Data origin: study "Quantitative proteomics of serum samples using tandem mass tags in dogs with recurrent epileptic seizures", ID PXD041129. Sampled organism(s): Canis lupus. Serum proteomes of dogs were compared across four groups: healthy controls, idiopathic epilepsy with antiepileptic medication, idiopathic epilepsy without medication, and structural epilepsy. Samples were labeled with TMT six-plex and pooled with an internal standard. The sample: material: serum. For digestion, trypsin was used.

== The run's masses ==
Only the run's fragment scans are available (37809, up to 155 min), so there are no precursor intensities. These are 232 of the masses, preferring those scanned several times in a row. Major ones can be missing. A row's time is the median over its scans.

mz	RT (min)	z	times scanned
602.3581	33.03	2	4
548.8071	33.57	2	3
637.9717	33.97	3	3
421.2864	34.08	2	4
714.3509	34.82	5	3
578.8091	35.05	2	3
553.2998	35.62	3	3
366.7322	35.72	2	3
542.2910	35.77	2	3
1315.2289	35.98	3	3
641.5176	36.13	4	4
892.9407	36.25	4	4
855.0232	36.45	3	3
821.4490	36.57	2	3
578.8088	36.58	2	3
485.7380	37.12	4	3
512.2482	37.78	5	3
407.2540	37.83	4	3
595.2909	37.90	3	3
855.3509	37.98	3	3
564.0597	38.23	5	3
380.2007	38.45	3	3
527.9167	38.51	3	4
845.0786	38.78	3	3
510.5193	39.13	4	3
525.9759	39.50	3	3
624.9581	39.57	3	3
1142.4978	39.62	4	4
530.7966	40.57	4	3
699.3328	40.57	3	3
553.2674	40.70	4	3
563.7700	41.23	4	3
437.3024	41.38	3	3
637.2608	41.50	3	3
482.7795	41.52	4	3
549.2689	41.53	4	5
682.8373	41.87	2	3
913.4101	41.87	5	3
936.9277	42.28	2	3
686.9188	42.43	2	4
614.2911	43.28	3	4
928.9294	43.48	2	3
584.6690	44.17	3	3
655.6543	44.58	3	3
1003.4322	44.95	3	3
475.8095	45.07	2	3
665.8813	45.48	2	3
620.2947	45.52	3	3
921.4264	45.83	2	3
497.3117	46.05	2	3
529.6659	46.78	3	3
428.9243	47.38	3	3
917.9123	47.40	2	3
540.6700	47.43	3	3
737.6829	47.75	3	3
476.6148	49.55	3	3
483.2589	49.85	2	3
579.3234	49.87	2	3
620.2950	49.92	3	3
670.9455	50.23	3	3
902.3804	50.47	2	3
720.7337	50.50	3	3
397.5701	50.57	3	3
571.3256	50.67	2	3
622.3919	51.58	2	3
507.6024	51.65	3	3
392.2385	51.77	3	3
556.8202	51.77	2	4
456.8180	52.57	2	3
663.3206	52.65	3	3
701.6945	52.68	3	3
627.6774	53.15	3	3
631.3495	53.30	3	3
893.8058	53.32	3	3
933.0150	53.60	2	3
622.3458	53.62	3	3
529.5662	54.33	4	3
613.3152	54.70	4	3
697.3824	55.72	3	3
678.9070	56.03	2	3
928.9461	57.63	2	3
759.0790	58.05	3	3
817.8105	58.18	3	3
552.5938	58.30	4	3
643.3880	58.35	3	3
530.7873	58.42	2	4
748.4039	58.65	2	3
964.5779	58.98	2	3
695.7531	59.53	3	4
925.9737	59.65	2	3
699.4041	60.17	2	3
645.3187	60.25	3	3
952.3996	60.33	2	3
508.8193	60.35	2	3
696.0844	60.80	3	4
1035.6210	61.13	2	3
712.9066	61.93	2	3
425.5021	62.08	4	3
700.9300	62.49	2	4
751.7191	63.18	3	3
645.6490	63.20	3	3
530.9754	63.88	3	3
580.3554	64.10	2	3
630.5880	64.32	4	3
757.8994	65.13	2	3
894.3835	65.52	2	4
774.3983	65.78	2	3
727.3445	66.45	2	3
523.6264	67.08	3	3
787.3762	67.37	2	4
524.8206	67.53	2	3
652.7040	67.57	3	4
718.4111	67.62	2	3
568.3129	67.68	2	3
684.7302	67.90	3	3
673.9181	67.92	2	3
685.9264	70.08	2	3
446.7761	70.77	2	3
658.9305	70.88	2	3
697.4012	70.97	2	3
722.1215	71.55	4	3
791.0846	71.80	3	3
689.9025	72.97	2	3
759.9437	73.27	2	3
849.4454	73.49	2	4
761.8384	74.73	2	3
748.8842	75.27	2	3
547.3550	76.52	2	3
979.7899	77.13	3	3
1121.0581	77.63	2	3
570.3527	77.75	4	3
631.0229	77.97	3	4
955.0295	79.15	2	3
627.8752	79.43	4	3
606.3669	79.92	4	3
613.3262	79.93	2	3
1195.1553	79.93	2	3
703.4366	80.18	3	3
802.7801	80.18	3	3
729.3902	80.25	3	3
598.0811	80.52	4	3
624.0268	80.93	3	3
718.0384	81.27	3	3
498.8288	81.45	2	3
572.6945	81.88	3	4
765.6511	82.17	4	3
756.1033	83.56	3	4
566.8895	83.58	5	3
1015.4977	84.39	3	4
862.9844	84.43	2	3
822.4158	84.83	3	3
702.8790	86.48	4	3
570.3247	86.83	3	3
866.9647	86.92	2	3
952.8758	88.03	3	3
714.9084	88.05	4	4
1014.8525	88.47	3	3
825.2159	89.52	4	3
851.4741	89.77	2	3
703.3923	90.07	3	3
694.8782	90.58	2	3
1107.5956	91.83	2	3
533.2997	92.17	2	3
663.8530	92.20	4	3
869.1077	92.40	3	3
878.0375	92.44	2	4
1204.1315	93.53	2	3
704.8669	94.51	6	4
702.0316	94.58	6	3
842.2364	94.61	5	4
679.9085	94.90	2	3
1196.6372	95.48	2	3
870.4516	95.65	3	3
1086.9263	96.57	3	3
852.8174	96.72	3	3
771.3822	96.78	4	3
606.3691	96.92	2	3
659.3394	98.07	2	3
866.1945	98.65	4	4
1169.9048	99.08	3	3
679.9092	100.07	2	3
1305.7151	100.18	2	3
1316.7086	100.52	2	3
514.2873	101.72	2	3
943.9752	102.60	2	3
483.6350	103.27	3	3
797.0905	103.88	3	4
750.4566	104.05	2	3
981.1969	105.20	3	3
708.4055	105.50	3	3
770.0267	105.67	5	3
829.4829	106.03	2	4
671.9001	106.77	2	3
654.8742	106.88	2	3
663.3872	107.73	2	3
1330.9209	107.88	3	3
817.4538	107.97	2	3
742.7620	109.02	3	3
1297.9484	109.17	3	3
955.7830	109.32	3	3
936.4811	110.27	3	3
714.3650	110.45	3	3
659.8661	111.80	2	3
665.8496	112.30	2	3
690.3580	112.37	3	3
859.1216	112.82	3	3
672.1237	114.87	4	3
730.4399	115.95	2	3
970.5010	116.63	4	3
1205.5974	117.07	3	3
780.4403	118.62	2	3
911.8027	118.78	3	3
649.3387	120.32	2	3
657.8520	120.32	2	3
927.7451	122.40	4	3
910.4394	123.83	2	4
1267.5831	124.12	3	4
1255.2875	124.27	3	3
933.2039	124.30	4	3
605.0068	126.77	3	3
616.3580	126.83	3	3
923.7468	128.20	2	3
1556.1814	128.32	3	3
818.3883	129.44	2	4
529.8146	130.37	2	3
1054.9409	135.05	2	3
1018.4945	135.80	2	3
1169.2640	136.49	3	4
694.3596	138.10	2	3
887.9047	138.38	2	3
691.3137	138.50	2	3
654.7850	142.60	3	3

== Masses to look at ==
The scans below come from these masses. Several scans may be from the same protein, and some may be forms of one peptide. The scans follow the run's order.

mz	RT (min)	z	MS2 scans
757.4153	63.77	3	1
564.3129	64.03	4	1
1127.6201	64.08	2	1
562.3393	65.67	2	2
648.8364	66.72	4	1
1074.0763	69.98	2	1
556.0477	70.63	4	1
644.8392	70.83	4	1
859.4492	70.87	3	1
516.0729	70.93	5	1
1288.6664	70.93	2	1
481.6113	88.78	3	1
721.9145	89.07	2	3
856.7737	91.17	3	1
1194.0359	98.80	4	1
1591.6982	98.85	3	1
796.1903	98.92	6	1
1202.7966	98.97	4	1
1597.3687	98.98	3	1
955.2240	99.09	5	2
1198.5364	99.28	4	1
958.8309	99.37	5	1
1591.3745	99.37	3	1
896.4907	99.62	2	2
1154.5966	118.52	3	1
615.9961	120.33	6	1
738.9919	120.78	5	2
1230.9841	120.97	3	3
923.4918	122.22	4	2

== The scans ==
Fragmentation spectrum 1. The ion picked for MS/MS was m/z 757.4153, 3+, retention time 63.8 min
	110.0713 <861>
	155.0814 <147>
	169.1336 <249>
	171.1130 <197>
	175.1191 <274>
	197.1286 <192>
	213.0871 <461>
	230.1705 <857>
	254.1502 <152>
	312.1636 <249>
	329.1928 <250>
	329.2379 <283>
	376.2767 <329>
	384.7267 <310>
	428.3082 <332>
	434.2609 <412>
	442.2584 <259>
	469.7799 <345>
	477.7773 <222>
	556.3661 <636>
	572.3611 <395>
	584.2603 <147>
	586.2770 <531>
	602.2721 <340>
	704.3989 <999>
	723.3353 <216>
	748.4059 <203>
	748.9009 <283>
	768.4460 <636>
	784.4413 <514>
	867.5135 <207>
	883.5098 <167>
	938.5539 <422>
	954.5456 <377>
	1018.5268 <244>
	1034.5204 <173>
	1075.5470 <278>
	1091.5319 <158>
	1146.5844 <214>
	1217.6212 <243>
Best candidate: (tmt)-VVQP(ox)DVAVAAGPVVHPC(cam)PGR
Chance of being right: 40%
Other candidates: something unlisted (60%)
Peak annotations: Imm-H at 110.0713, tag ion at 230.1705, b3 at 556.3661, y5 at 586.2770, b5 at 784.4413, b7 at 954.5456, b2 at 428.3082, b1 at 329.2379, y10 at 1075.5470, y1 at 175.1191, y3 at 329.1928, int. PV-CO at 169.1336, y3-NH3 at 312.1636, y9 at 1018.5268, y12 at 1217.6212, y6 at 723.3353, y11 at 1146.5844, int. VA at 171.1130, int. PV at 197.1286, b6 at 883.5098, int. GPV at 254.1502, int. GP at 155.0814

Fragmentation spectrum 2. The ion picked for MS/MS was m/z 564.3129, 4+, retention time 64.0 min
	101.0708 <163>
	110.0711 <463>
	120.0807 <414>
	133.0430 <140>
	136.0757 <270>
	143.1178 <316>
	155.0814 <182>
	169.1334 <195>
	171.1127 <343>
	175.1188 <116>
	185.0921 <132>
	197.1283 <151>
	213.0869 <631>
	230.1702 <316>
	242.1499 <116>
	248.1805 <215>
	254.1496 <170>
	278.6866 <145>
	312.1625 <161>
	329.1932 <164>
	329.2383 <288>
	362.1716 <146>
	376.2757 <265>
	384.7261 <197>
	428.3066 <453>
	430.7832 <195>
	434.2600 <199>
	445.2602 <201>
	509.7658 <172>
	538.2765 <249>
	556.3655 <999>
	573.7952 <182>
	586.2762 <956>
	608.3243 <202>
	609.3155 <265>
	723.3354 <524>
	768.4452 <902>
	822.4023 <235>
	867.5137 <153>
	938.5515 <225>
Best candidate: (tmt)-VVQPDVAVAAGPVVHPC(cam)PGR
Chance of being right: 99%
Peak annotations: b3 at 556.3655, y5 at 586.2762, b5 at 768.4452, int. PD at 213.0869, y6 at 723.3354, Imm-H at 110.0711, b2 at 428.3066, int. VA at 171.1127, tag ion at 230.1702, int. VA-CO at 143.1178, b1 at 329.2383, y12++ at 609.3155, y10++ at 538.2765, y7 at 822.4023, b7 at 938.5515, int. PV-CO at 169.1334, int. GP at 155.0814, y11++ at 573.7952, y9++ at 509.7658, int. GPV at 254.1496, y3 at 329.1932, Imm-Q at 101.0708, y3-NH3 at 312.1625, b6 at 867.5137, int. PV at 197.1283, y6++ at 362.1716, Imm-C(cam) at 133.0430, int. PD-CO at 185.0921, y1 at 175.1188, int. AVA at 242.1499

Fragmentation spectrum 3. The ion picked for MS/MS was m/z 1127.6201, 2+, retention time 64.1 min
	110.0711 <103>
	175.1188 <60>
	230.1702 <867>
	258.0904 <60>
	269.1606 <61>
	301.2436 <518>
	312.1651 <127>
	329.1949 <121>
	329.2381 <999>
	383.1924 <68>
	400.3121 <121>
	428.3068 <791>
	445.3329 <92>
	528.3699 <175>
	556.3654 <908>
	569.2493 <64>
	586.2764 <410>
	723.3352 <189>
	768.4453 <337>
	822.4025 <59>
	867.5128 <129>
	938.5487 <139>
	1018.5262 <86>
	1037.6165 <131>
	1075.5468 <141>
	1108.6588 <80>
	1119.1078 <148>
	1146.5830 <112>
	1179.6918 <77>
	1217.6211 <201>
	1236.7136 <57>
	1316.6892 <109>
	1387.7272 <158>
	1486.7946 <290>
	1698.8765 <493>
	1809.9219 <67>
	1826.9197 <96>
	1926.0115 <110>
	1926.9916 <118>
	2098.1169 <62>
The same neutral mass as scan 2, at another charge and at about the same time. The peaks in common include scan 2's b5, b6, b7, y1, y3, y5, y6 and y7.
Best candidate: (tmt)-VVQPDVAVAAGPVVHPC(cam)PGR
Chance of being right: 99%
Peak annotations: b1 at 329.2381, b3 at 556.3654, tag ion at 230.1702, b2 at 428.3068, a1 at 301.2436, y17 at 1698.8765, y5 at 586.2764, b5 at 768.4453, y15 at 1486.7946, y12 at 1217.6211, y6 at 723.3352, a3 at 528.3699, y14 at 1387.7272, prec-NH3++ at 1119.1078, y10 at 1075.5468, b7 at 938.5487, b8 at 1037.6165, b6 at 867.5128, y3-NH3 at 312.1651, a2 at 400.3121, y3 at 329.1949, y11 at 1146.5830, y13 at 1316.6892, Imm-H at 110.0711, y18 at 1826.9197, y9 at 1018.5262, b9 at 1108.6588, b10 at 1179.6918, int. PDVA at 383.1924, y5-NH3 at 569.2493, int. PC(cam) at 258.0904, y1 at 175.1188, y7 at 822.4025, b11 at 1236.7136

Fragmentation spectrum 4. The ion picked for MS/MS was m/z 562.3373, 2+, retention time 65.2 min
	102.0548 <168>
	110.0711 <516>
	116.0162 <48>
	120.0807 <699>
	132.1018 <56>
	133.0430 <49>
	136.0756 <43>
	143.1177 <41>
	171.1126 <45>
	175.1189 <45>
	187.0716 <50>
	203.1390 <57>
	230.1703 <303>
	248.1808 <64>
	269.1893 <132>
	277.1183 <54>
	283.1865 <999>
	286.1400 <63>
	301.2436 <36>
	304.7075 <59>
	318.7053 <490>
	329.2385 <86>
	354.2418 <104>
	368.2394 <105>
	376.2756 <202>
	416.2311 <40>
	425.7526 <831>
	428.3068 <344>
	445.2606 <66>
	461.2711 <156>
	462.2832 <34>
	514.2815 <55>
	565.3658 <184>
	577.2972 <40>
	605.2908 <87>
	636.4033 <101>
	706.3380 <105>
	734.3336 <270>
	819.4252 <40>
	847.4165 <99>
Best candidate: (tmt)-VVHAVDAAL
Chance of being right: 99%
Peak annotations: b6++ at 425.7526, Imm-H at 110.0711, b4++ at 318.7053, b2 at 428.3068, tag ion at 230.1703, b3 at 565.3658, b7++ at 461.2711, b5++ at 368.2394, b4 at 636.4033, b1 at 329.2385, int. AVD at 286.1400, y2 at 203.1390, y1 at 132.1018, int. DA at 187.0716, int. AV at 171.1126, int. AV-CO at 143.1177, a1 at 301.2436

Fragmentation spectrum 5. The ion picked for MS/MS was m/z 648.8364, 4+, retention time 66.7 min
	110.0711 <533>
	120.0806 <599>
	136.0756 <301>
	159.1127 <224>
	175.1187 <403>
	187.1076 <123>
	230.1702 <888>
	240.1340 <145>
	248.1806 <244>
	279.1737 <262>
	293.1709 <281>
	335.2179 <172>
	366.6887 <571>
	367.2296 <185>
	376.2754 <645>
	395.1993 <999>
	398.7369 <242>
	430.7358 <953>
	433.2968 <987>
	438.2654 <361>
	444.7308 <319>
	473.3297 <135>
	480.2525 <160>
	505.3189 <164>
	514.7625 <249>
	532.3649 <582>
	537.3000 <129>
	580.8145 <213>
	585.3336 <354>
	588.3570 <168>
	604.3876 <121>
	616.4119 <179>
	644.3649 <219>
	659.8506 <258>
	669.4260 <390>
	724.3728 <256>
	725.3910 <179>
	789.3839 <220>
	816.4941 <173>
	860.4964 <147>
Best candidate: (tmt)-HAFM(ox)GVASVESASGEAFHVGK(tmt)
Chance of being right: 99%
Peak annotations: b5++ at 395.1993, y2 at 433.2968, tag ion at 230.1702, y1 at 376.2754, Imm-F at 120.0806, y3 at 532.3649, b4++ at 366.6887, Imm-H at 110.0711, y4 at 669.4260, b2 at 438.2654, b3 at 585.3336, b6++ at 444.7308, b3++ at 293.1709, y11++ at 659.8506, y12++ at 724.3728, b8-H2O++ at 514.7625, int. SV-CO at 159.1127, b5 at 789.3839, y9++ at 580.8145, b1 at 367.2296, b5-CH4SO at 725.3910, y5 at 816.4941, y4++ at 335.2179, b7++ at 480.2525, y8++ at 537.3000, int. SV at 187.1076

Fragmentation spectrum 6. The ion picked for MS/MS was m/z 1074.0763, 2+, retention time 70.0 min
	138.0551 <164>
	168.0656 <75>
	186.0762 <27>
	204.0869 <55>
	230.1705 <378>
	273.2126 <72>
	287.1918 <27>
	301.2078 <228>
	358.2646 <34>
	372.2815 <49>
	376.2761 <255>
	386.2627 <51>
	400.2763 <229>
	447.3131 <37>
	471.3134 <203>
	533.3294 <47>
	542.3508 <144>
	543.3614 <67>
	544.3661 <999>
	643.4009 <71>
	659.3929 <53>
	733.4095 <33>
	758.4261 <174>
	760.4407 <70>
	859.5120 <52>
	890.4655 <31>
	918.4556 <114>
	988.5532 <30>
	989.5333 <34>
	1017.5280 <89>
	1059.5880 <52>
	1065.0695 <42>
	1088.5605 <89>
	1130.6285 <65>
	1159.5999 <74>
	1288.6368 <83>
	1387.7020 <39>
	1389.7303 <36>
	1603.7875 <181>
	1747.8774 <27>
Best candidate: (tmt)-AVAATDC(cam)VAAEVTDPAK(tmt)
Chance of being right: 99%
Peak annotations: y3 at 544.3661, tag ion at 230.1705, y1 at 376.2761, b2 at 400.2763, b1 at 301.2078, b3 at 471.3134, b14 at 1603.7875, b6 at 758.4261, b4 at 542.3508, b7 at 918.4556, b8 at 1017.5280, b9 at 1088.5605, b11 at 1288.6368, b10 at 1159.5999, a1 at 273.2126, b5 at 643.4009, y5 at 760.4407, y9 at 1130.6285, y4 at 659.3929, y6 at 859.5120, y8 at 1059.5880, a2 at 372.2815, prec-H2O++ at 1065.0695, b12 at 1387.7020, y2 at 447.3131, y11 at 1389.7303, a8 at 989.5333, y1-H2O at 358.2646, a7 at 890.4655, y7 at 988.5532, y15 at 1747.8774

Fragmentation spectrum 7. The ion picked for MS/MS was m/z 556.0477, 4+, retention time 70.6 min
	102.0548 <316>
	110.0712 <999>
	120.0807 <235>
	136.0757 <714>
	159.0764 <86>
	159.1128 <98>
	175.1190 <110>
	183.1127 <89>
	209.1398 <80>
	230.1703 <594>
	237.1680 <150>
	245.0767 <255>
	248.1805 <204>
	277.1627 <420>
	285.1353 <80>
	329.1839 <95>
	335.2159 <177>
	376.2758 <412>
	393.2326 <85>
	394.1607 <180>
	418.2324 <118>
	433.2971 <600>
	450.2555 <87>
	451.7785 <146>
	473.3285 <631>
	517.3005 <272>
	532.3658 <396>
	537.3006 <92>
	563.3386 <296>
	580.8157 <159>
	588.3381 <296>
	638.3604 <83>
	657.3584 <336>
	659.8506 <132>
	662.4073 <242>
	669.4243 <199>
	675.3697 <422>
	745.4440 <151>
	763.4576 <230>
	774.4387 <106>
Against scan 5, the neutral mass is about 371.15 Da lighter. Recurring here: scan 5's y1, y2, y3, y4, y4++, y8++, y9++ and y11++. Moved by the same mass: that scan's b5 to 418.2324 (b2 here).
Best candidate: (tmt)-MGVASVESASGEAFHVGK(tmt)
Chance of being right: 99%
Peak annotations: Imm-H at 110.0712, y2 at 433.2971, tag ion at 230.1703, b5 at 675.3697, y1 at 376.2758, y3 at 532.3658, b5-H2O at 657.3584, Imm-E at 102.0548, b4 at 588.3381, b3 at 517.3005, Imm-F at 120.0807, y4 at 669.4243, y4++ at 335.2159, y9++ at 580.8157, y11++ at 659.8506, b2 at 418.2324, b6 at 774.4387, y8++ at 537.3006, int. AS at 159.0764, int. FH at 285.1353

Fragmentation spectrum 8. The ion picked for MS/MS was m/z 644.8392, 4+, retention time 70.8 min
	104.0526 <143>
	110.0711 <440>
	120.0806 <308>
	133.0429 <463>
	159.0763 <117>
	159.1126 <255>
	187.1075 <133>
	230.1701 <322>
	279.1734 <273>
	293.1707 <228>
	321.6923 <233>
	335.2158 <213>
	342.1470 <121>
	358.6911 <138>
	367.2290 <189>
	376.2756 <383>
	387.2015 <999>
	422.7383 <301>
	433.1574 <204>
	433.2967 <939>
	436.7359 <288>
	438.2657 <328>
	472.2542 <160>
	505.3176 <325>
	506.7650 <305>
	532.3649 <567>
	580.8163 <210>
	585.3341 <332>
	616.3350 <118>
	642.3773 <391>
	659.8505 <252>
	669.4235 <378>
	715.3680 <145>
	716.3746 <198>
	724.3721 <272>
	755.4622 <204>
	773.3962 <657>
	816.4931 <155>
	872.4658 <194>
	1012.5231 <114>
Compared with scan 5, the neutral mass is about 15.99 Da lighter. The peaks in common include scan 5's y2, y3, y4, y4++, y5, y9++, y11++ and y12++. Shifted by that mass, divided by the ion's charge: scan 5's b4++ to 358.6911, b5 to 773.3962, b5++ to 387.2015, b6++ to 436.7359, b7++ to 472.2542.
Best candidate: (tmt)-HAFMGVASVESASGEAFHVGK(tmt)
Chance of being right: 99%
Peak annotations: b5++ at 387.2015, y2 at 433.2967, b5 at 773.3962, y3 at 532.3649, Imm-H at 110.0711, y1 at 376.2756, y4 at 669.4235, b3 at 585.3341, b2 at 438.2657, tag ion at 230.1701, Imm-F at 120.0806, b8-H2O++ at 506.7650, b6++ at 436.7359, y12++ at 724.3721, int. SV-CO at 159.1126, y11++ at 659.8505, b3++ at 293.1707, y4++ at 335.2158, y9++ at 580.8163, b4 at 716.3746, b6 at 872.4658, b1 at 367.2290, b7++ at 472.2542, y5 at 816.4931, y12-H2O++ at 715.3680, Imm-M at 104.0526, b4++ at 358.6911, int. SV at 187.1075, y10++ at 616.3350, int. AS at 159.0763, b8-H2O at 1012.5231

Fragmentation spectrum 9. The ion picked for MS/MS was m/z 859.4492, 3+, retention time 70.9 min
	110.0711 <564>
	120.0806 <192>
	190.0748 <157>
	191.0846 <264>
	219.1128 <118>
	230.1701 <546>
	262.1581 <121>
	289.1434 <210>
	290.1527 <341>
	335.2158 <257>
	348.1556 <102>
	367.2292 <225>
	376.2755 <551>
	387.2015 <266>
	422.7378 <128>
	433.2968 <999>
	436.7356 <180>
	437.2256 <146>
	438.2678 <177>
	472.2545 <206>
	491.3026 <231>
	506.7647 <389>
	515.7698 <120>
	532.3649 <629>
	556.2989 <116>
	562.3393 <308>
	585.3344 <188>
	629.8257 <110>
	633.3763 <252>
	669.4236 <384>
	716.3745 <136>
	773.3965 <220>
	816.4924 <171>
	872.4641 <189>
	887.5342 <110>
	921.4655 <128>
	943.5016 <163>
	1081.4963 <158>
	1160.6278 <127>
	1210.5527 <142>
The same neutral mass as scan 8, at another charge and at about the same time. The peaks in common include that scan's b6++, b7++, y1, y2, y3, y4, y4++ and y5.
Best candidate: (tmt)-HAFMGVASVESASGEAFHVGK(tmt)
Chance of being right: 99%
Peak annotations: y2 at 433.2968, y3 at 532.3649, Imm-H at 110.0711, y1 at 376.2755, tag ion at 230.1701, b8-H2O++ at 506.7647, y4 at 669.4236, b5++ at 387.2015, y4++ at 335.2158, b1 at 367.2292, b5 at 773.3965, b7++ at 472.2545, Imm-F at 120.0806, b6 at 872.4641, b3 at 585.3344, b6++ at 436.7356, b2 at 438.2678, y5 at 816.4924, b7 at 943.5016, b4 at 716.3745, y9 at 1160.6278, b8++ at 515.7698, int. AF at 219.1128, b9-H2O++ at 556.2989, y6 at 887.5342, b10++ at 629.8257, int. EAF at 348.1556

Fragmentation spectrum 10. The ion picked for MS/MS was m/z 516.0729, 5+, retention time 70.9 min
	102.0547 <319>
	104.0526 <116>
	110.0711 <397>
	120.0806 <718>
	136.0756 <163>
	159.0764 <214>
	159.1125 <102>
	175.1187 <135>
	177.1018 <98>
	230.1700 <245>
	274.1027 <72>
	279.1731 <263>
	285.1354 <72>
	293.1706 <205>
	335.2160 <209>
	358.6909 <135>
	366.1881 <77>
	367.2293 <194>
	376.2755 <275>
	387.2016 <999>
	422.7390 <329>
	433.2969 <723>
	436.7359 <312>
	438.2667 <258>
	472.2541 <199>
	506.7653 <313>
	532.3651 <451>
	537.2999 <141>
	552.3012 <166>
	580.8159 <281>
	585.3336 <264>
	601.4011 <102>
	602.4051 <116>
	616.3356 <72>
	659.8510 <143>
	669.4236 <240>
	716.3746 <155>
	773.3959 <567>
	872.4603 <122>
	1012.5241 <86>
The same neutral mass as scan 8, at another charge and at about the same time. Shared peaks include that scan's y1, y2, y3, y4, y4++, y9++, y10++ and y11++.
Best candidate: (tmt)-HAFMGVASVESASGEAFHVGK(tmt)
Chance of being right: 99%
Peak annotations: b5++ at 387.2016, y2 at 433.2969, Imm-F at 120.0806, b5 at 773.3959, y3 at 532.3651, Imm-H at 110.0711, Imm-E at 102.0547, b8-H2O++ at 506.7653, b6++ at 436.7359, y9++ at 580.8159, y1 at 376.2755, b3 at 585.3336, b2 at 438.2667, tag ion at 230.1700, y4 at 669.4236, int. AS at 159.0764, y4++ at 335.2160, b3++ at 293.1706, b7++ at 472.2541, b1 at 367.2293, b4 at 716.3746, y11++ at 659.8510, y8++ at 537.2999, b4++ at 358.6909, b6 at 872.4603, Imm-M at 104.0526, b8-H2O at 1012.5241, int. SGE at 274.1027, y10++ at 616.3356, int. FH at 285.1354

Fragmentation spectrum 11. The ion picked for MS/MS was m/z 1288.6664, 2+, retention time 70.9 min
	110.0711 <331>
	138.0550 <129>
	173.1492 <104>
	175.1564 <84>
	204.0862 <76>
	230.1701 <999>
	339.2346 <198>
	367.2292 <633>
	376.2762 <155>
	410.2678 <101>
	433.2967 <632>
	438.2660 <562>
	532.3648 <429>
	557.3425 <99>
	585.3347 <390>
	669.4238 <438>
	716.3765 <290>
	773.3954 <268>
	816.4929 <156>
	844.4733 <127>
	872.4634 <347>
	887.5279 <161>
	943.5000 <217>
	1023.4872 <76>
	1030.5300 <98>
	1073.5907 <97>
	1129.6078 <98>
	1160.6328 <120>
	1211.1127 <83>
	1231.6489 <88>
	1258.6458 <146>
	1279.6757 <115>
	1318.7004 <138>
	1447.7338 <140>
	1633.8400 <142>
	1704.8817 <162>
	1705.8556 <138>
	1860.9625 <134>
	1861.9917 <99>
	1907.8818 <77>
Same neutral mass as scan 9, at another charge and at about the same time. Shared peaks include scan 9's b7, y1, y2, y3, y4, y5, y6 and y9.
Best candidate: (tmt)-HAFMGVASVESASGEAFHVGK(tmt)
Chance of being right: 99%
Peak annotations: tag ion at 230.1701, b1 at 367.2292, y2 at 433.2967, b2 at 438.2660, y4 at 669.4238, y3 at 532.3648, b3 at 585.3347, b6 at 872.4634, Imm-H at 110.0711, b4 at 716.3765, b5 at 773.3954, b7 at 943.5000, a1 at 339.2346, y15 at 1704.8817, y6 at 887.5279, y5 at 816.4929, y1 at 376.2762, b10 at 1258.6458, y14 at 1633.8400, y12 at 1447.7338, y11 at 1318.7004, y17 at 1860.9625, a6 at 844.4733, y9 at 1160.6328, prec-H2O++ at 1279.6757, a2 at 410.2678, a3 at 557.3425, b9 at 1129.6078, b8 at 1030.5300, y8 at 1073.5907, y10 at 1231.6489

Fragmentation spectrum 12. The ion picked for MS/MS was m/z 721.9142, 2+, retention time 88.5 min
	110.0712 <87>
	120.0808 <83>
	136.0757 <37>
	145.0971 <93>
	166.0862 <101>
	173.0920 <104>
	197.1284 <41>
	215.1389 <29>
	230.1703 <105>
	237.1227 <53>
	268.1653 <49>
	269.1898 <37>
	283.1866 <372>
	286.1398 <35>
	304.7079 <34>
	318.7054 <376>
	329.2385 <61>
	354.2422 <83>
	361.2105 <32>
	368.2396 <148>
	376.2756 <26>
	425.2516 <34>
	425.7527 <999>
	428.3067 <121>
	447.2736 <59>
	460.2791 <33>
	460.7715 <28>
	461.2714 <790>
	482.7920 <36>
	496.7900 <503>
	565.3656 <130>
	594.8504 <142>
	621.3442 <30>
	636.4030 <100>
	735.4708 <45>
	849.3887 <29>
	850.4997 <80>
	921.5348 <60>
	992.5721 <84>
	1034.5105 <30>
Relative to scan 4, the neutral mass is about 319.15 Da heavier. Recurring here: that scan's b1, b2, b3, b4, b6++ and b7++.
Best candidate: (tmt)-VVHAVDAALTAF
Chance of being right: 99%
Peak annotations: b6++ at 425.7527, b7++ at 461.2714, b8++ at 496.7900, b10-H2O++ at 594.8504, b3 at 565.3656, b2 at 428.3067, tag ion at 230.1703, int. TA at 173.0920, y1 at 166.0862, b4 at 636.4030, int. TA-CO at 145.0971, Imm-H at 110.0712, b8 at 992.5721, Imm-F at 120.0808, b6 at 850.4997, b1 at 329.2385, b7 at 921.5348, y2 at 237.1227, b5 at 735.4708, int. LT-H2O at 197.1284, int. AVD at 286.1398, int. LT at 215.1389

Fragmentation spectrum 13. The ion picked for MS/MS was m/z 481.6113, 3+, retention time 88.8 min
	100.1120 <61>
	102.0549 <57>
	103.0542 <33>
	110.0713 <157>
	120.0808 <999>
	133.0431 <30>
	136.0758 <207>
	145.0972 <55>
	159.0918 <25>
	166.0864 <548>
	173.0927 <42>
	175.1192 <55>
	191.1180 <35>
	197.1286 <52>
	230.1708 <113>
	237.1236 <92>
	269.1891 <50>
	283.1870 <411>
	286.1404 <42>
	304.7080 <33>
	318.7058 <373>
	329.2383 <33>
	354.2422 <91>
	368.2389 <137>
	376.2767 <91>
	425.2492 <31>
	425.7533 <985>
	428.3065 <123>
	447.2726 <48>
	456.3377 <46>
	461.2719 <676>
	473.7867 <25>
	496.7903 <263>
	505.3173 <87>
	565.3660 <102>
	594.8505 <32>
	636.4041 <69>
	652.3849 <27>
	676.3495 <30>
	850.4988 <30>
The same neutral mass as scan 12, in a different charge state and at about the same time. Recurring here: that scan's b3, b4, b6, b6++, b7++, b8++, y1 and y2.
Best candidate: (tmt)-VVHAVDAALTAF
Chance of being right: 99%
Peak annotations: Imm-F at 120.0808, b6++ at 425.7533, b7++ at 461.2719, y1 at 166.0864, b3++ at 283.1870, b4++ at 318.7058, b8++ at 496.7903, Imm-H at 110.0713, b5++ at 368.2389, b2 at 428.3065, tag ion at 230.1708, b3 at 565.3660, y2 at 237.1236, b4 at 636.4041, int. TA-CO at 145.0972, int. TA at 173.0927, int. AVD at 286.1404, b1 at 329.2383, b10-H2O++ at 594.8505, b6 at 850.4988

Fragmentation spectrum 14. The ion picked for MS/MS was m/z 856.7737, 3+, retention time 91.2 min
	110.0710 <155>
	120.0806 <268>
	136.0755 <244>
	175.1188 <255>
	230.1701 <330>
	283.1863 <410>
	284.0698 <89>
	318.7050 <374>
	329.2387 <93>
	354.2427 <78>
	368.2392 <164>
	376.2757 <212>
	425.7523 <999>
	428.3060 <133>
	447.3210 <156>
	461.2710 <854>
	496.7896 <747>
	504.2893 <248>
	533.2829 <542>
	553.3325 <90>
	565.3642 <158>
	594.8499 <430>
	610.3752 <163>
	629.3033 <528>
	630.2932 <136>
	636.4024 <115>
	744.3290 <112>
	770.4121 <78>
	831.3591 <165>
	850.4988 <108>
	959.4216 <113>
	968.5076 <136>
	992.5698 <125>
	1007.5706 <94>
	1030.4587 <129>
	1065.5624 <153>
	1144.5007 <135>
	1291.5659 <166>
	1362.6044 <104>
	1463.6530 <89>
Compared with scan 12, the neutral mass is about 1125.49 Da heavier. The peaks in common include that scan's b2, b3, b4, b6, b6++, b7++, b8 and b8++. Moved by the same mass: scan 12's y1 to 1291.5659 (y11 here), y2 to 1362.6044 (y12 here).
Best candidate: (tmt)-VVHAVDAALTAFNAQSN(deam)GSYFR
Chance of being right: 98%
Peak annotations: b6++ at 425.7523, b7++ at 461.2710, b8++ at 496.7896, y5 at 629.3033, b10-H2O++ at 594.8499, b3++ at 283.1863, b4++ at 318.7050, tag ion at 230.1701, Imm-F at 120.0806, y1 at 175.1188, Imm-Y at 136.0755, y11 at 1291.5659, y7 at 831.3591, b5++ at 368.2392, b3 at 565.3642, Imm-H at 110.0710, y10 at 1144.5007, b2 at 428.3060, y9 at 1030.4587, b8 at 992.5698, b4 at 636.4024, y8 at 959.4216, y6 at 744.3290, b6 at 850.4988, y12 at 1362.6044, b1 at 329.2387, b9++ at 553.3325, y13 at 1463.6530

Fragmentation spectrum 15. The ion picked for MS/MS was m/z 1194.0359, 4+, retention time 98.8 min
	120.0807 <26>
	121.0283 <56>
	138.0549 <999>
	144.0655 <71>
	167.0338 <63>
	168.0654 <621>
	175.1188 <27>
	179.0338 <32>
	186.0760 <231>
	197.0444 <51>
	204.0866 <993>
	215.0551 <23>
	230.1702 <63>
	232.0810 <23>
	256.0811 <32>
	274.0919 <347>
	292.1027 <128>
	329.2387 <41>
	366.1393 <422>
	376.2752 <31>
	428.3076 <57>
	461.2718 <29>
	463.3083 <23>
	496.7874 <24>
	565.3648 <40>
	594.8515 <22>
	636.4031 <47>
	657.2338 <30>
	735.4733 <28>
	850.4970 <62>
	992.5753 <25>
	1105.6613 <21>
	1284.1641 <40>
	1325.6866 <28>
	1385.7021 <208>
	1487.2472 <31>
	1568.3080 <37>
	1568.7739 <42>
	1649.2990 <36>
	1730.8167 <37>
Best candidate: (tmt)-VVHAVDAALTAFNAQSN(HexNAc4Hex5NeuAc2)GSYFR with an M+1 precursor
Chance of being right: 90%
Peak annotations: ox HexNAc fragment at 138.0549, ox HexNAc at 204.0866, ox HexNAc-2H2O at 168.0654, ox HexHexNAc at 366.1393, ox NeuAc-H2O at 274.0919, ox HexNAc-H2O at 186.0760, Y1++ at 1385.7021, ox NeuAc at 292.1027, ox HexNAc fragment at 144.0655, tag ion at 230.1702, b6 at 850.4970, b2 at 428.3076, b4 at 636.4031, b1 at 329.2387, b3 at 565.3648, Y0++ at 1284.1641, Y4++ at 1649.2990, Y2++ at 1487.2472, ox HexHexNAcNeuAc at 657.2338, b7++ at 461.2718, b5 at 735.4733, y1 at 175.1188, Imm-F at 120.0807, b8 at 992.5753, b8++ at 496.7874, b10-H2O++ at 594.8515, b9 at 1105.6613

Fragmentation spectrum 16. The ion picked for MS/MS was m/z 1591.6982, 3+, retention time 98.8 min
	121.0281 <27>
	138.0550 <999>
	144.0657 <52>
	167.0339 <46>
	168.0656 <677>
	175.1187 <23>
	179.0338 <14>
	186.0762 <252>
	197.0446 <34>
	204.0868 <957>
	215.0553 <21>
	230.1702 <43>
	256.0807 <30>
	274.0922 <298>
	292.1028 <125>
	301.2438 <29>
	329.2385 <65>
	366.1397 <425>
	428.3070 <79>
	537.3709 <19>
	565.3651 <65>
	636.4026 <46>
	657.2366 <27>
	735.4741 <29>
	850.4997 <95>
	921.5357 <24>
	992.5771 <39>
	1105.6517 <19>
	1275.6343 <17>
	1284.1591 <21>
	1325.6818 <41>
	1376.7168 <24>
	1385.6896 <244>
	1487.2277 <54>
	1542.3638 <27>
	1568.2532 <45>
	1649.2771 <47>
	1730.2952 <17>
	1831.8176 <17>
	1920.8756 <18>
Best candidate: none found

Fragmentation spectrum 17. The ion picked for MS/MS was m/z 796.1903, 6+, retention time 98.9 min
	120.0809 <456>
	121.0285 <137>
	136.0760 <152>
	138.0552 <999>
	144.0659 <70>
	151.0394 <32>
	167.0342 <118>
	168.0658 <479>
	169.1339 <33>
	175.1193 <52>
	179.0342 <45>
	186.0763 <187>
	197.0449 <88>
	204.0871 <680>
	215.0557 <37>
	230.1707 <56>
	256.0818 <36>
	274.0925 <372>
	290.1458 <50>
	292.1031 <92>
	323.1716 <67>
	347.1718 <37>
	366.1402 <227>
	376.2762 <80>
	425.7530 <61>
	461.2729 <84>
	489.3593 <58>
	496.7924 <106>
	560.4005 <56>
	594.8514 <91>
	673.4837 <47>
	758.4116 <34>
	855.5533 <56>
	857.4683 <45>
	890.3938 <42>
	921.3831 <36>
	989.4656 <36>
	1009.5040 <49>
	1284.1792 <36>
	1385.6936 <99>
Best candidate: unidentified

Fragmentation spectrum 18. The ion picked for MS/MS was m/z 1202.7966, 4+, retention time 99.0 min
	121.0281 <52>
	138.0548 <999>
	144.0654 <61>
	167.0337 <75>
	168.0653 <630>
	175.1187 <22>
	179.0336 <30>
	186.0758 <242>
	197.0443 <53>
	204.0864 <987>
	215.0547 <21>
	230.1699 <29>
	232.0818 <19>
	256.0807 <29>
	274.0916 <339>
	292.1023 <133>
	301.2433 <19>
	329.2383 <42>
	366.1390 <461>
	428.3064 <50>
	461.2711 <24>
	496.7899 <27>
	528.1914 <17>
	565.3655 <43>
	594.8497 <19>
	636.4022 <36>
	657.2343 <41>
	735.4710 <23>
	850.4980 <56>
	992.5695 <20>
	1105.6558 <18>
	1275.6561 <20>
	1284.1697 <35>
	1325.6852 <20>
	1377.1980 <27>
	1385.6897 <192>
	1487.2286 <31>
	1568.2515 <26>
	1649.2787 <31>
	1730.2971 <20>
Best candidate: (tmt)-VVHAVDAALTAFNAQSNGSYFR plus an N-glycan near 2239 Da; its composition is open, taking the precursor as the M+2 isotope peak
Chance of being right: 90%
Peak annotations: ox HexNAc fragment at 138.0548, ox HexNAc at 204.0864, ox HexNAc-2H2O at 168.0653, ox HexHexNAc at 366.1390, ox HexNAc-H2O at 186.0758, ox HexNAc fragment at 144.0654, b6 at 850.4980, b2 at 428.3064, b3 at 565.3655, b1 at 329.2383, b4 at 636.4022, Y0++ at 1284.1697, Y2++ at 1487.2286, tag ion at 230.1699, b8++ at 496.7899, b7++ at 461.2711, b5 at 735.4710, y1 at 175.1187, b8 at 992.5695, a1 at 301.2433, b10-H2O++ at 594.8497, b9 at 1105.6558, ox Hex2HexNAc at 528.1914

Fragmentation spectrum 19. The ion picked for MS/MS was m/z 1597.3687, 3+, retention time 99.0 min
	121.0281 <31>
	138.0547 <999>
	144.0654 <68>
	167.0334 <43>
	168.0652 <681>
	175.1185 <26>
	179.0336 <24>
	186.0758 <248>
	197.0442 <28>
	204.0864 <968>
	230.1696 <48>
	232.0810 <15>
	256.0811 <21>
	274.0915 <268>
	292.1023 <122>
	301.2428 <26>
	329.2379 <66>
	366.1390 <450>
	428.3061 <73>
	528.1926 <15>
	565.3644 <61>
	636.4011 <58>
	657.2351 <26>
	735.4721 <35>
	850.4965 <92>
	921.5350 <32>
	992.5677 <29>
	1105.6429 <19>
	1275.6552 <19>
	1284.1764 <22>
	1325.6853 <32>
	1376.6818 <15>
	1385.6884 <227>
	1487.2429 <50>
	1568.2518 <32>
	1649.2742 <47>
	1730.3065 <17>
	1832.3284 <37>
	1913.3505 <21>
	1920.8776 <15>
Best candidate: (tmt)-VVHAVDAALTAFNAQSNGSYFR with an N-glycan of about 2223 Da, composition not settled
Chance of being right: 90%
Peak annotations: ox HexNAc fragment at 138.0547, ox HexNAc at 204.0864, ox HexNAc-2H2O at 168.0652, ox HexHexNAc at 366.1390, ox HexNAc-H2O at 186.0758, Y1++ at 1385.6884, b6 at 850.4965, b2 at 428.3061, ox HexNAc fragment at 144.0654, b1 at 329.2379, b3 at 565.3644, b4 at 636.4011, Y2++ at 1487.2429, tag ion at 230.1696, b5 at 735.4721, Y3++ at 1568.2518, b7 at 921.5350, b8 at 992.5677, y1 at 175.1185, a1 at 301.2428, Y5++ at 1730.3065, ox Hex2HexNAc at 528.1926

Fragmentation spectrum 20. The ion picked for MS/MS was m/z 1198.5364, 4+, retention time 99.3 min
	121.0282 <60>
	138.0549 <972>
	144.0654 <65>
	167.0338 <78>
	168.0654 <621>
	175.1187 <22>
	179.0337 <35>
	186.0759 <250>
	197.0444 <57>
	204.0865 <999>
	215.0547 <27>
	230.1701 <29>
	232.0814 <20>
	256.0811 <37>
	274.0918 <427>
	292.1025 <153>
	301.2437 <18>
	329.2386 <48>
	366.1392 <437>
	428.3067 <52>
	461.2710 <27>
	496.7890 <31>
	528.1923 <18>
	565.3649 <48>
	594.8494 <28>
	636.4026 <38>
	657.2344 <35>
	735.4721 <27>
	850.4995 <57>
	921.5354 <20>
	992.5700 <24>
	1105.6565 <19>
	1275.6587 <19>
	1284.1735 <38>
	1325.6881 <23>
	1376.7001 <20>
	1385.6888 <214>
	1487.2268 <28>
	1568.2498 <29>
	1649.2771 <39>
Best candidate: not identified

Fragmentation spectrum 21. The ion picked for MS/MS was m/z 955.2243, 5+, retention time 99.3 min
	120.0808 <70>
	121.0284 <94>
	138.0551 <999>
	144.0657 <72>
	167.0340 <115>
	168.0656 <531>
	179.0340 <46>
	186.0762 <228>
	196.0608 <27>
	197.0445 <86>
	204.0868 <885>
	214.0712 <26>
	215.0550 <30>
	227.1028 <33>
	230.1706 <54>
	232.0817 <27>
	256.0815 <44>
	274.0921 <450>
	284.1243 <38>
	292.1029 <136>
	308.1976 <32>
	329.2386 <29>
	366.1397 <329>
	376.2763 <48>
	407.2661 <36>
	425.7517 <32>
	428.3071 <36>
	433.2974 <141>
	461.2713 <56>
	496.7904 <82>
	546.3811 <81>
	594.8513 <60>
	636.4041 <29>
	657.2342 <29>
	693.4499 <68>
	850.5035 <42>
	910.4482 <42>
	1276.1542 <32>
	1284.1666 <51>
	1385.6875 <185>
Best candidate: none found

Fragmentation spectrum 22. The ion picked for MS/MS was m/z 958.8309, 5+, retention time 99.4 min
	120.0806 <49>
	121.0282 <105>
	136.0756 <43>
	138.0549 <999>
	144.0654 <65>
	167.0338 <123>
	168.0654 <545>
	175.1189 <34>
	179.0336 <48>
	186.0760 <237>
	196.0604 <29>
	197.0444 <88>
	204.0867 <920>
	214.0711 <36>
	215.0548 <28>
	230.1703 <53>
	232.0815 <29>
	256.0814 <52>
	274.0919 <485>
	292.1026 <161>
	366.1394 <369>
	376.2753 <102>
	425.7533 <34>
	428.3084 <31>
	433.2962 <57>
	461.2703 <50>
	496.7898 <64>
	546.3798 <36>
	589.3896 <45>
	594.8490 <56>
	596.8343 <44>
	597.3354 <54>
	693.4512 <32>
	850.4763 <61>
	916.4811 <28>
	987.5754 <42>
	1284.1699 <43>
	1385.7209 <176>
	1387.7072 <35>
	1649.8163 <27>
Best candidate: none found

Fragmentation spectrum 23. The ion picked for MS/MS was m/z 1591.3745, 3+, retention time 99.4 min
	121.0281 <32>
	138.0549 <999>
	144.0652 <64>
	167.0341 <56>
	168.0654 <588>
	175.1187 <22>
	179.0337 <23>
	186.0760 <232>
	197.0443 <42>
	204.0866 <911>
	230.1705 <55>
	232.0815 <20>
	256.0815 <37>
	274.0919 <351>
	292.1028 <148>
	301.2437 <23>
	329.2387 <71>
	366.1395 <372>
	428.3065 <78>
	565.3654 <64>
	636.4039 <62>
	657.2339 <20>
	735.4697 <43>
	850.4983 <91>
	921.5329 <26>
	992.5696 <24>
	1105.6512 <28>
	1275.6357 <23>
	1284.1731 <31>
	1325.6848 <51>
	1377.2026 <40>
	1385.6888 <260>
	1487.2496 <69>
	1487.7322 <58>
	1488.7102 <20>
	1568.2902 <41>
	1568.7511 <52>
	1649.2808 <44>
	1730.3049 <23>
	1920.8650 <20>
Best candidate: (tmt)-VVHAVDAALTAFNAQSN(HexNAc4Hex5NeuAc2)GSYFR
Chance of being right: 90%
Peak annotations: ox HexNAc fragment at 138.0549, ox HexNAc at 204.0866, ox HexNAc-2H2O at 168.0654, ox HexHexNAc at 366.1395, ox NeuAc-H2O at 274.0919, ox HexNAc-H2O at 186.0760, ox NeuAc at 292.1028, b6 at 850.4983, b2 at 428.3065, b1 at 329.2387, Y2++ at 1487.2496, b3 at 565.3654, ox HexNAc fragment at 144.0652, b4 at 636.4039, tag ion at 230.1705, Y4++ at 1649.2808, b5 at 735.4697, Y0++ at 1284.1731, b9 at 1105.6512, b7 at 921.5329, b8 at 992.5696, a1 at 301.2437, Y5++ at 1730.3049, y1 at 175.1187, ox HexHexNAcNeuAc at 657.2339

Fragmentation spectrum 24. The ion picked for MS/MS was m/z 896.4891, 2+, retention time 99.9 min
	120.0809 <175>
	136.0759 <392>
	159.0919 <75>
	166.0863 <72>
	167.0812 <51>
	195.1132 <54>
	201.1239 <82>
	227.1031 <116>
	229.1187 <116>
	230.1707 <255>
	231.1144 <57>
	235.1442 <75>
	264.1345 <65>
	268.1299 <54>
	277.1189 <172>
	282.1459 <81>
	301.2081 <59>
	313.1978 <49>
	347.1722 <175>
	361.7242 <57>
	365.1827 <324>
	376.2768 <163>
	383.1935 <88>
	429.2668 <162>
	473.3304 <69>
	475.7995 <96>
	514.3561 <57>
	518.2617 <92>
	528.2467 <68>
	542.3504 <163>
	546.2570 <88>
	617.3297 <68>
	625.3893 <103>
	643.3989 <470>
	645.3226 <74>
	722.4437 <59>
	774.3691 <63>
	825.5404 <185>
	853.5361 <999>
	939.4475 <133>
Best candidate: (tmt)-AQLTPLPPSTYVEF
Chance of being right: 90%
Peak annotations: b6 at 853.5361, b4 at 643.3989, Imm-Y at 136.0759, tag ion at 230.1707, a6 at 825.5404, Imm-F at 120.0809, y2-H2O at 277.1189, b3 at 542.3504, b2 at 429.2668, y8 at 939.4475, int. VE at 229.1187, b4-H2O at 625.3893, int. PPST at 383.1935, int. PPSTY at 546.2570, int. VE-CO at 201.1239, int. PPS at 282.1459, int. PPSTYV at 645.3226, y1 at 166.0863, int. PPS-H2O at 264.1345, b1 at 301.2081, b5-H2O at 722.4437, a3 at 514.3561, int. PP at 195.1132

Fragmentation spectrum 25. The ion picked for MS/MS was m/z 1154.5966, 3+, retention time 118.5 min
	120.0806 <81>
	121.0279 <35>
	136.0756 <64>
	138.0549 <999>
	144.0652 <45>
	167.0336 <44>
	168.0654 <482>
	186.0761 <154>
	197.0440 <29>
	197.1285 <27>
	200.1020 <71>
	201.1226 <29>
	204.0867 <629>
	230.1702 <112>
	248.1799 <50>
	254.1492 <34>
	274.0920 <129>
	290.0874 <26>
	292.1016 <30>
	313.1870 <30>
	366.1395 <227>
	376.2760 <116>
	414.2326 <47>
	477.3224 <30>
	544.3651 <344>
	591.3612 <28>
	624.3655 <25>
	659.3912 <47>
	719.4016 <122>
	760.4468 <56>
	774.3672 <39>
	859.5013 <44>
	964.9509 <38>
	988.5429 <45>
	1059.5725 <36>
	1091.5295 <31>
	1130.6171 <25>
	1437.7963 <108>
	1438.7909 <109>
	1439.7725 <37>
Against scan 6, the neutral mass is about 1314.63 Da heavier. Recurring here: scan 6's y1, y3, y4, y5, y6, y7, y8 and y9.
Best candidate: AQLTPLPPSTYVEFAVAATDC(cam)VAAEVTDPAK(tmt)
Chance of being right: 90%
Peak annotations: y3 at 544.3651, y1 at 376.2760, tag ion at 230.1702, Imm-F at 120.0806, b2 at 200.1020, Imm-Y at 136.0756, y5 at 760.4468, y4 at 659.3912, b4 at 414.2326, y7 at 988.5429, y6 at 859.5013, y8 at 1059.5725, b3 at 313.1870, y9 at 1130.6171, b6 at 624.3655

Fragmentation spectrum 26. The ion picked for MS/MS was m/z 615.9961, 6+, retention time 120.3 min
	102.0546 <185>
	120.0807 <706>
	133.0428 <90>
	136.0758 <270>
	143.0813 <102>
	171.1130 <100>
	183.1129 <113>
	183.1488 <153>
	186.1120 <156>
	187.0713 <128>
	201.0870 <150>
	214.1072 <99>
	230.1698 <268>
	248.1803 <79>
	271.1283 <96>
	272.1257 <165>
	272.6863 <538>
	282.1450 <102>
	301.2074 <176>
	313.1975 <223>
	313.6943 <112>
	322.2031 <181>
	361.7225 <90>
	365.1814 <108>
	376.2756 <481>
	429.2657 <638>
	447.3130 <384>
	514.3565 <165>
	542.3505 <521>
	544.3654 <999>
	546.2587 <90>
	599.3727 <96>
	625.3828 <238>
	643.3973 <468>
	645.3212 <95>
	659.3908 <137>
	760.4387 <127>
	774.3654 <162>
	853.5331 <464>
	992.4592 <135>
Against scan 25, this peptide measures about 229.16 Da heavier. Recurring here: scan 25's y1, y3, y4 and y5. Moved by the same mass: scan 25's b2 to 429.2657, b3 to 542.3505, b4 to 643.3973, b6 to 853.5331.
Best candidate: (tmt)-AQLTPLPPSTYVEFAVAATDC(cam)VAAEVTDPAK(tmt)
Chance of being right: 90%
Peak annotations: y3 at 544.3654, Imm-F at 120.0807, b2 at 429.2657, y3++ at 272.6863, b3 at 542.3505, y1 at 376.2756, b4 at 643.3973, b6 at 853.5331, y2 at 447.3130, Imm-Y at 136.0758, tag ion at 230.1698, b4-H2O at 625.3828, Imm-E at 102.0546, b1 at 301.2074, a3 at 514.3565, int. AAE at 272.1257, int. AE at 201.0870, y4 at 659.3908, y5 at 760.4387, int. AA at 143.0813, int. PPS at 282.1450, int. AV at 171.1130, int. PPSTYV at 645.3212, int. PPSTY at 546.2587, Imm-C(cam) at 133.0428

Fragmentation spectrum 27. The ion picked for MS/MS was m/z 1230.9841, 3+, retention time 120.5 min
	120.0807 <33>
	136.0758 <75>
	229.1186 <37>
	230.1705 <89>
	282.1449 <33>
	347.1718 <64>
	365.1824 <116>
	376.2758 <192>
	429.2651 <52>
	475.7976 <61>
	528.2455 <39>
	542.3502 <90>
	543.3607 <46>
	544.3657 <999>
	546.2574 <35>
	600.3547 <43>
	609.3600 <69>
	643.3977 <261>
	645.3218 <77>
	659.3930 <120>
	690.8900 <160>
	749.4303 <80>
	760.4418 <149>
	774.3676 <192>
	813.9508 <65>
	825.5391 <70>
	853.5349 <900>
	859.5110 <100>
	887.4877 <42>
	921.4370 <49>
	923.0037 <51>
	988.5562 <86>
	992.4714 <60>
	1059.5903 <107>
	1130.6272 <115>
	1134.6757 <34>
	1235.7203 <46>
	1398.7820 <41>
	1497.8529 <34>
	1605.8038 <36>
The same neutral mass as scan 26, in a different charge state and at about the same time. Recurring here: that scan's b2, b3, b4, b6, y1, y3, y4 and y5.
Best candidate: (tmt)-AQLTPLPPSTYVEFAVAATDC(cam)VAAEVTDPAK(tmt)
Chance of being right: 99%
Peak annotations: y3 at 544.3657, b6 at 853.5349, b4 at 643.3977, y1 at 376.2758, y5 at 760.4418, y4 at 659.3930, y9 at 1130.6272, y8 at 1059.5903, y6 at 859.5110, b3 at 542.3502, tag ion at 230.1705, y7 at 988.5562, int. PPSTYV at 645.3218, Imm-Y at 136.0758, a6 at 825.5391, b2 at 429.2651, b10 at 1235.7203, b11 at 1398.7820, int. VE at 229.1186, y13 at 1605.8038, int. PPSTY at 546.2574, b12 at 1497.8529, b9 at 1134.6757, Imm-F at 120.0807, int. PPS at 282.1449

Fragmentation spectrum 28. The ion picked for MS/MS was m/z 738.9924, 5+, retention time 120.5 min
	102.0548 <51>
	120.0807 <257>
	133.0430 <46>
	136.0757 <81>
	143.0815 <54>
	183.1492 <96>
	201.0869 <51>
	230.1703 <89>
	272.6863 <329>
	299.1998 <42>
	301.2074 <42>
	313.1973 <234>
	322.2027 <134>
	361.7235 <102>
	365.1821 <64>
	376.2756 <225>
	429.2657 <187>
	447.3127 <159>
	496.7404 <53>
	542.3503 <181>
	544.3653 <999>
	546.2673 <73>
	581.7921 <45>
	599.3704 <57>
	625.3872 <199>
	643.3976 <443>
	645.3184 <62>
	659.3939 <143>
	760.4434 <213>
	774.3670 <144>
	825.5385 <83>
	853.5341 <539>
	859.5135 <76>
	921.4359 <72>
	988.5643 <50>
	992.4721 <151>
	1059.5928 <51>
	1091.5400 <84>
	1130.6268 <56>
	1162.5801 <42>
The same neutral mass as scan 27, in a different charge state and at about the same time. The peaks in common include that scan's b6, y1, y3, y4, y5, y6, y8 and y9.
Best candidate: (tmt)-AQLTPLPPSTYVEFAVAATDC(cam)VAAEVTDPAK(tmt)
Chance of being right: 90%
Peak annotations: y3 at 544.3653, b6 at 853.5341, b4 at 643.3976, y3++ at 272.6863, Imm-F at 120.0807, y1 at 376.2756, y5 at 760.4434, b4-H2O at 625.3872, b2 at 429.2657, b3 at 542.3503, y2 at 447.3127, y4 at 659.3939, tag ion at 230.1703, a6 at 825.5385, Imm-Y at 136.0757, y6 at 859.5135, y9 at 1130.6268, int. AA at 143.0815, y8 at 1059.5928, int. AE at 201.0869, Imm-E at 102.0548, Imm-C(cam) at 133.0430, b1 at 301.2074

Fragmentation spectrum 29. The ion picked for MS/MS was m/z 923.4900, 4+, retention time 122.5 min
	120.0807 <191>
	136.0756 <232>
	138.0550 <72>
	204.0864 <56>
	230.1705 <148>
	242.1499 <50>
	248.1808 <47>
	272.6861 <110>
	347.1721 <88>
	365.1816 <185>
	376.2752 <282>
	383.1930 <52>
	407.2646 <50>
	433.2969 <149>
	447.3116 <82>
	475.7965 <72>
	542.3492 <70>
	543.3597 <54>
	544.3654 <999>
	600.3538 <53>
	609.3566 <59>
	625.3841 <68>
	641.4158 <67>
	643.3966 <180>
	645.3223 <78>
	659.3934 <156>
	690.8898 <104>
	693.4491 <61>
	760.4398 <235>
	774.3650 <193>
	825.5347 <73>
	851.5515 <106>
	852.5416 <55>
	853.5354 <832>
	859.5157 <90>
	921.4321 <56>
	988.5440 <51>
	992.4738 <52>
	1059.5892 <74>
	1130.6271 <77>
Same neutral mass as scan 27, at another charge, but 2 min later. Shared peaks include scan 27's y1, y3, y4, y5, y6, y7, y8 and y9.
Best candidate: (tmt)-AQLTPLPPSTYVEFAVAATDC(cam)VAAEVTDPAK(tmt)
Chance of being right: 90%
Peak annotations: y3 at 544.3654, b6 at 853.5354, y1 at 376.2752, y5 at 760.4398, Imm-Y at 136.0756, Imm-F at 120.0807, b4 at 643.3966, y4 at 659.3934, tag ion at 230.1705, y3++ at 272.6861, y6 at 859.5157, y2 at 447.3116, int. PPSTYV at 645.3223, y9 at 1130.6271, y8 at 1059.5892, a6 at 825.5347, b3 at 542.3492, b4-H2O at 625.3841, int. PPST at 383.1930, y7 at 988.5440, int. QL at 242.1499

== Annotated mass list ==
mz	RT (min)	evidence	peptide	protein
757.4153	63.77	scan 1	(tmt)-VVQP(ox)DVAVAAGPVVHPC(cam)PGR (only a guess)	AHSG, if the peptide is right
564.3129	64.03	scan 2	(tmt)-VVQPDVAVAAGPVVHPC(cam)PGR	AHSG
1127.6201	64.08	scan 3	(tmt)-VVQPDVAVAAGPVVHPC(cam)PGR	AHSG
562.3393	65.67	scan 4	(tmt)-VVHAVDAAL	AHSG
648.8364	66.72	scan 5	(tmt)-HAFM(ox)GVASVESASGEAFHVGK(tmt)	AHSG
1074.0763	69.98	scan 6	(tmt)-AVAATDC(cam)VAAEVTDPAK(tmt)	AHSG
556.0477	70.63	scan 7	(tmt)-MGVASVESASGEAFHVGK(tmt)	AHSG
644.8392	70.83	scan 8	(tmt)-HAFMGVASVESASGEAFHVGK(tmt)	AHSG
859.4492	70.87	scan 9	(tmt)-HAFMGVASVESASGEAFHVGK(tmt)	AHSG
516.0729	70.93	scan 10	(tmt)-HAFMGVASVESASGEAFHVGK(tmt)	AHSG
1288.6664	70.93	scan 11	(tmt)-HAFMGVASVESASGEAFHVGK(tmt)	AHSG
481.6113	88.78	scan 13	(tmt)-VVHAVDAALTAF	AHSG
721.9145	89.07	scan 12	(tmt)-VVHAVDAALTAF	AHSG
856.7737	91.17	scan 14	(tmt)-VVHAVDAALTAFNAQSN(deam)GSYFR	AHSG
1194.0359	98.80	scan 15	(tmt)-VVHAVDAALTAFNAQSN(HexNAc4Hex5NeuAc2)GSYFR with an M+1 precursor	AHSG
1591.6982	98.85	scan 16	unlabelled	-
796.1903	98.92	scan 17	unlabelled	-
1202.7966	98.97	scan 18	(tmt)-VVHAVDAALTAFNAQSNGSYFR, glycosylated (about 2239 Da of glycan, composition uncertain), taking the precursor as the M+2 isotope peak	AHSG
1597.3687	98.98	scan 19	(tmt)-VVHAVDAALTAFNAQSNGSYFR with an N-glycan of about 2223 Da, composition not settled	AHSG
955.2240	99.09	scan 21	unlabelled	-
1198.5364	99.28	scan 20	unlabelled	-
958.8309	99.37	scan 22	unlabelled	-
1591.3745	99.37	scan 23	(tmt)-VVHAVDAALTAFNAQSN(HexNAc4Hex5NeuAc2)GSYFR	AHSG
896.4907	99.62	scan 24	(tmt)-AQLTPLPPSTYVEF	AHSG
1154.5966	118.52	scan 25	AQLTPLPPSTYVEFAVAATDC(cam)VAAEVTDPAK(tmt)	AHSG
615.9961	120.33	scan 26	(tmt)-AQLTPLPPSTYVEFAVAATDC(cam)VAAEVTDPAK(tmt)	AHSG
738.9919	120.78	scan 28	(tmt)-AQLTPLPPSTYVEFAVAATDC(cam)VAAEVTDPAK(tmt)	AHSG
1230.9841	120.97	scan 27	(tmt)-AQLTPLPPSTYVEFAVAATDC(cam)VAAEVTDPAK(tmt)	AHSG
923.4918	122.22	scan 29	(tmt)-AQLTPLPPSTYVEFAVAATDC(cam)VAAEVTDPAK(tmt)	AHSG

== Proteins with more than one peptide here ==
- Scans 2, 3, 4, 5, 6, 7, 8, 9, 10, 11, 12, 13, 14, 15, 18, 19, 23, 24, 25, 26, 27, 28 and 29: 9 peptides of Alpha-2-HS-glycoprotein (AHSG, A0A8C0P2U0). These scans cover residues 160-181, 188-218, 316-336 and 340-359 of its 365 residues. Scan 1 may belong here too.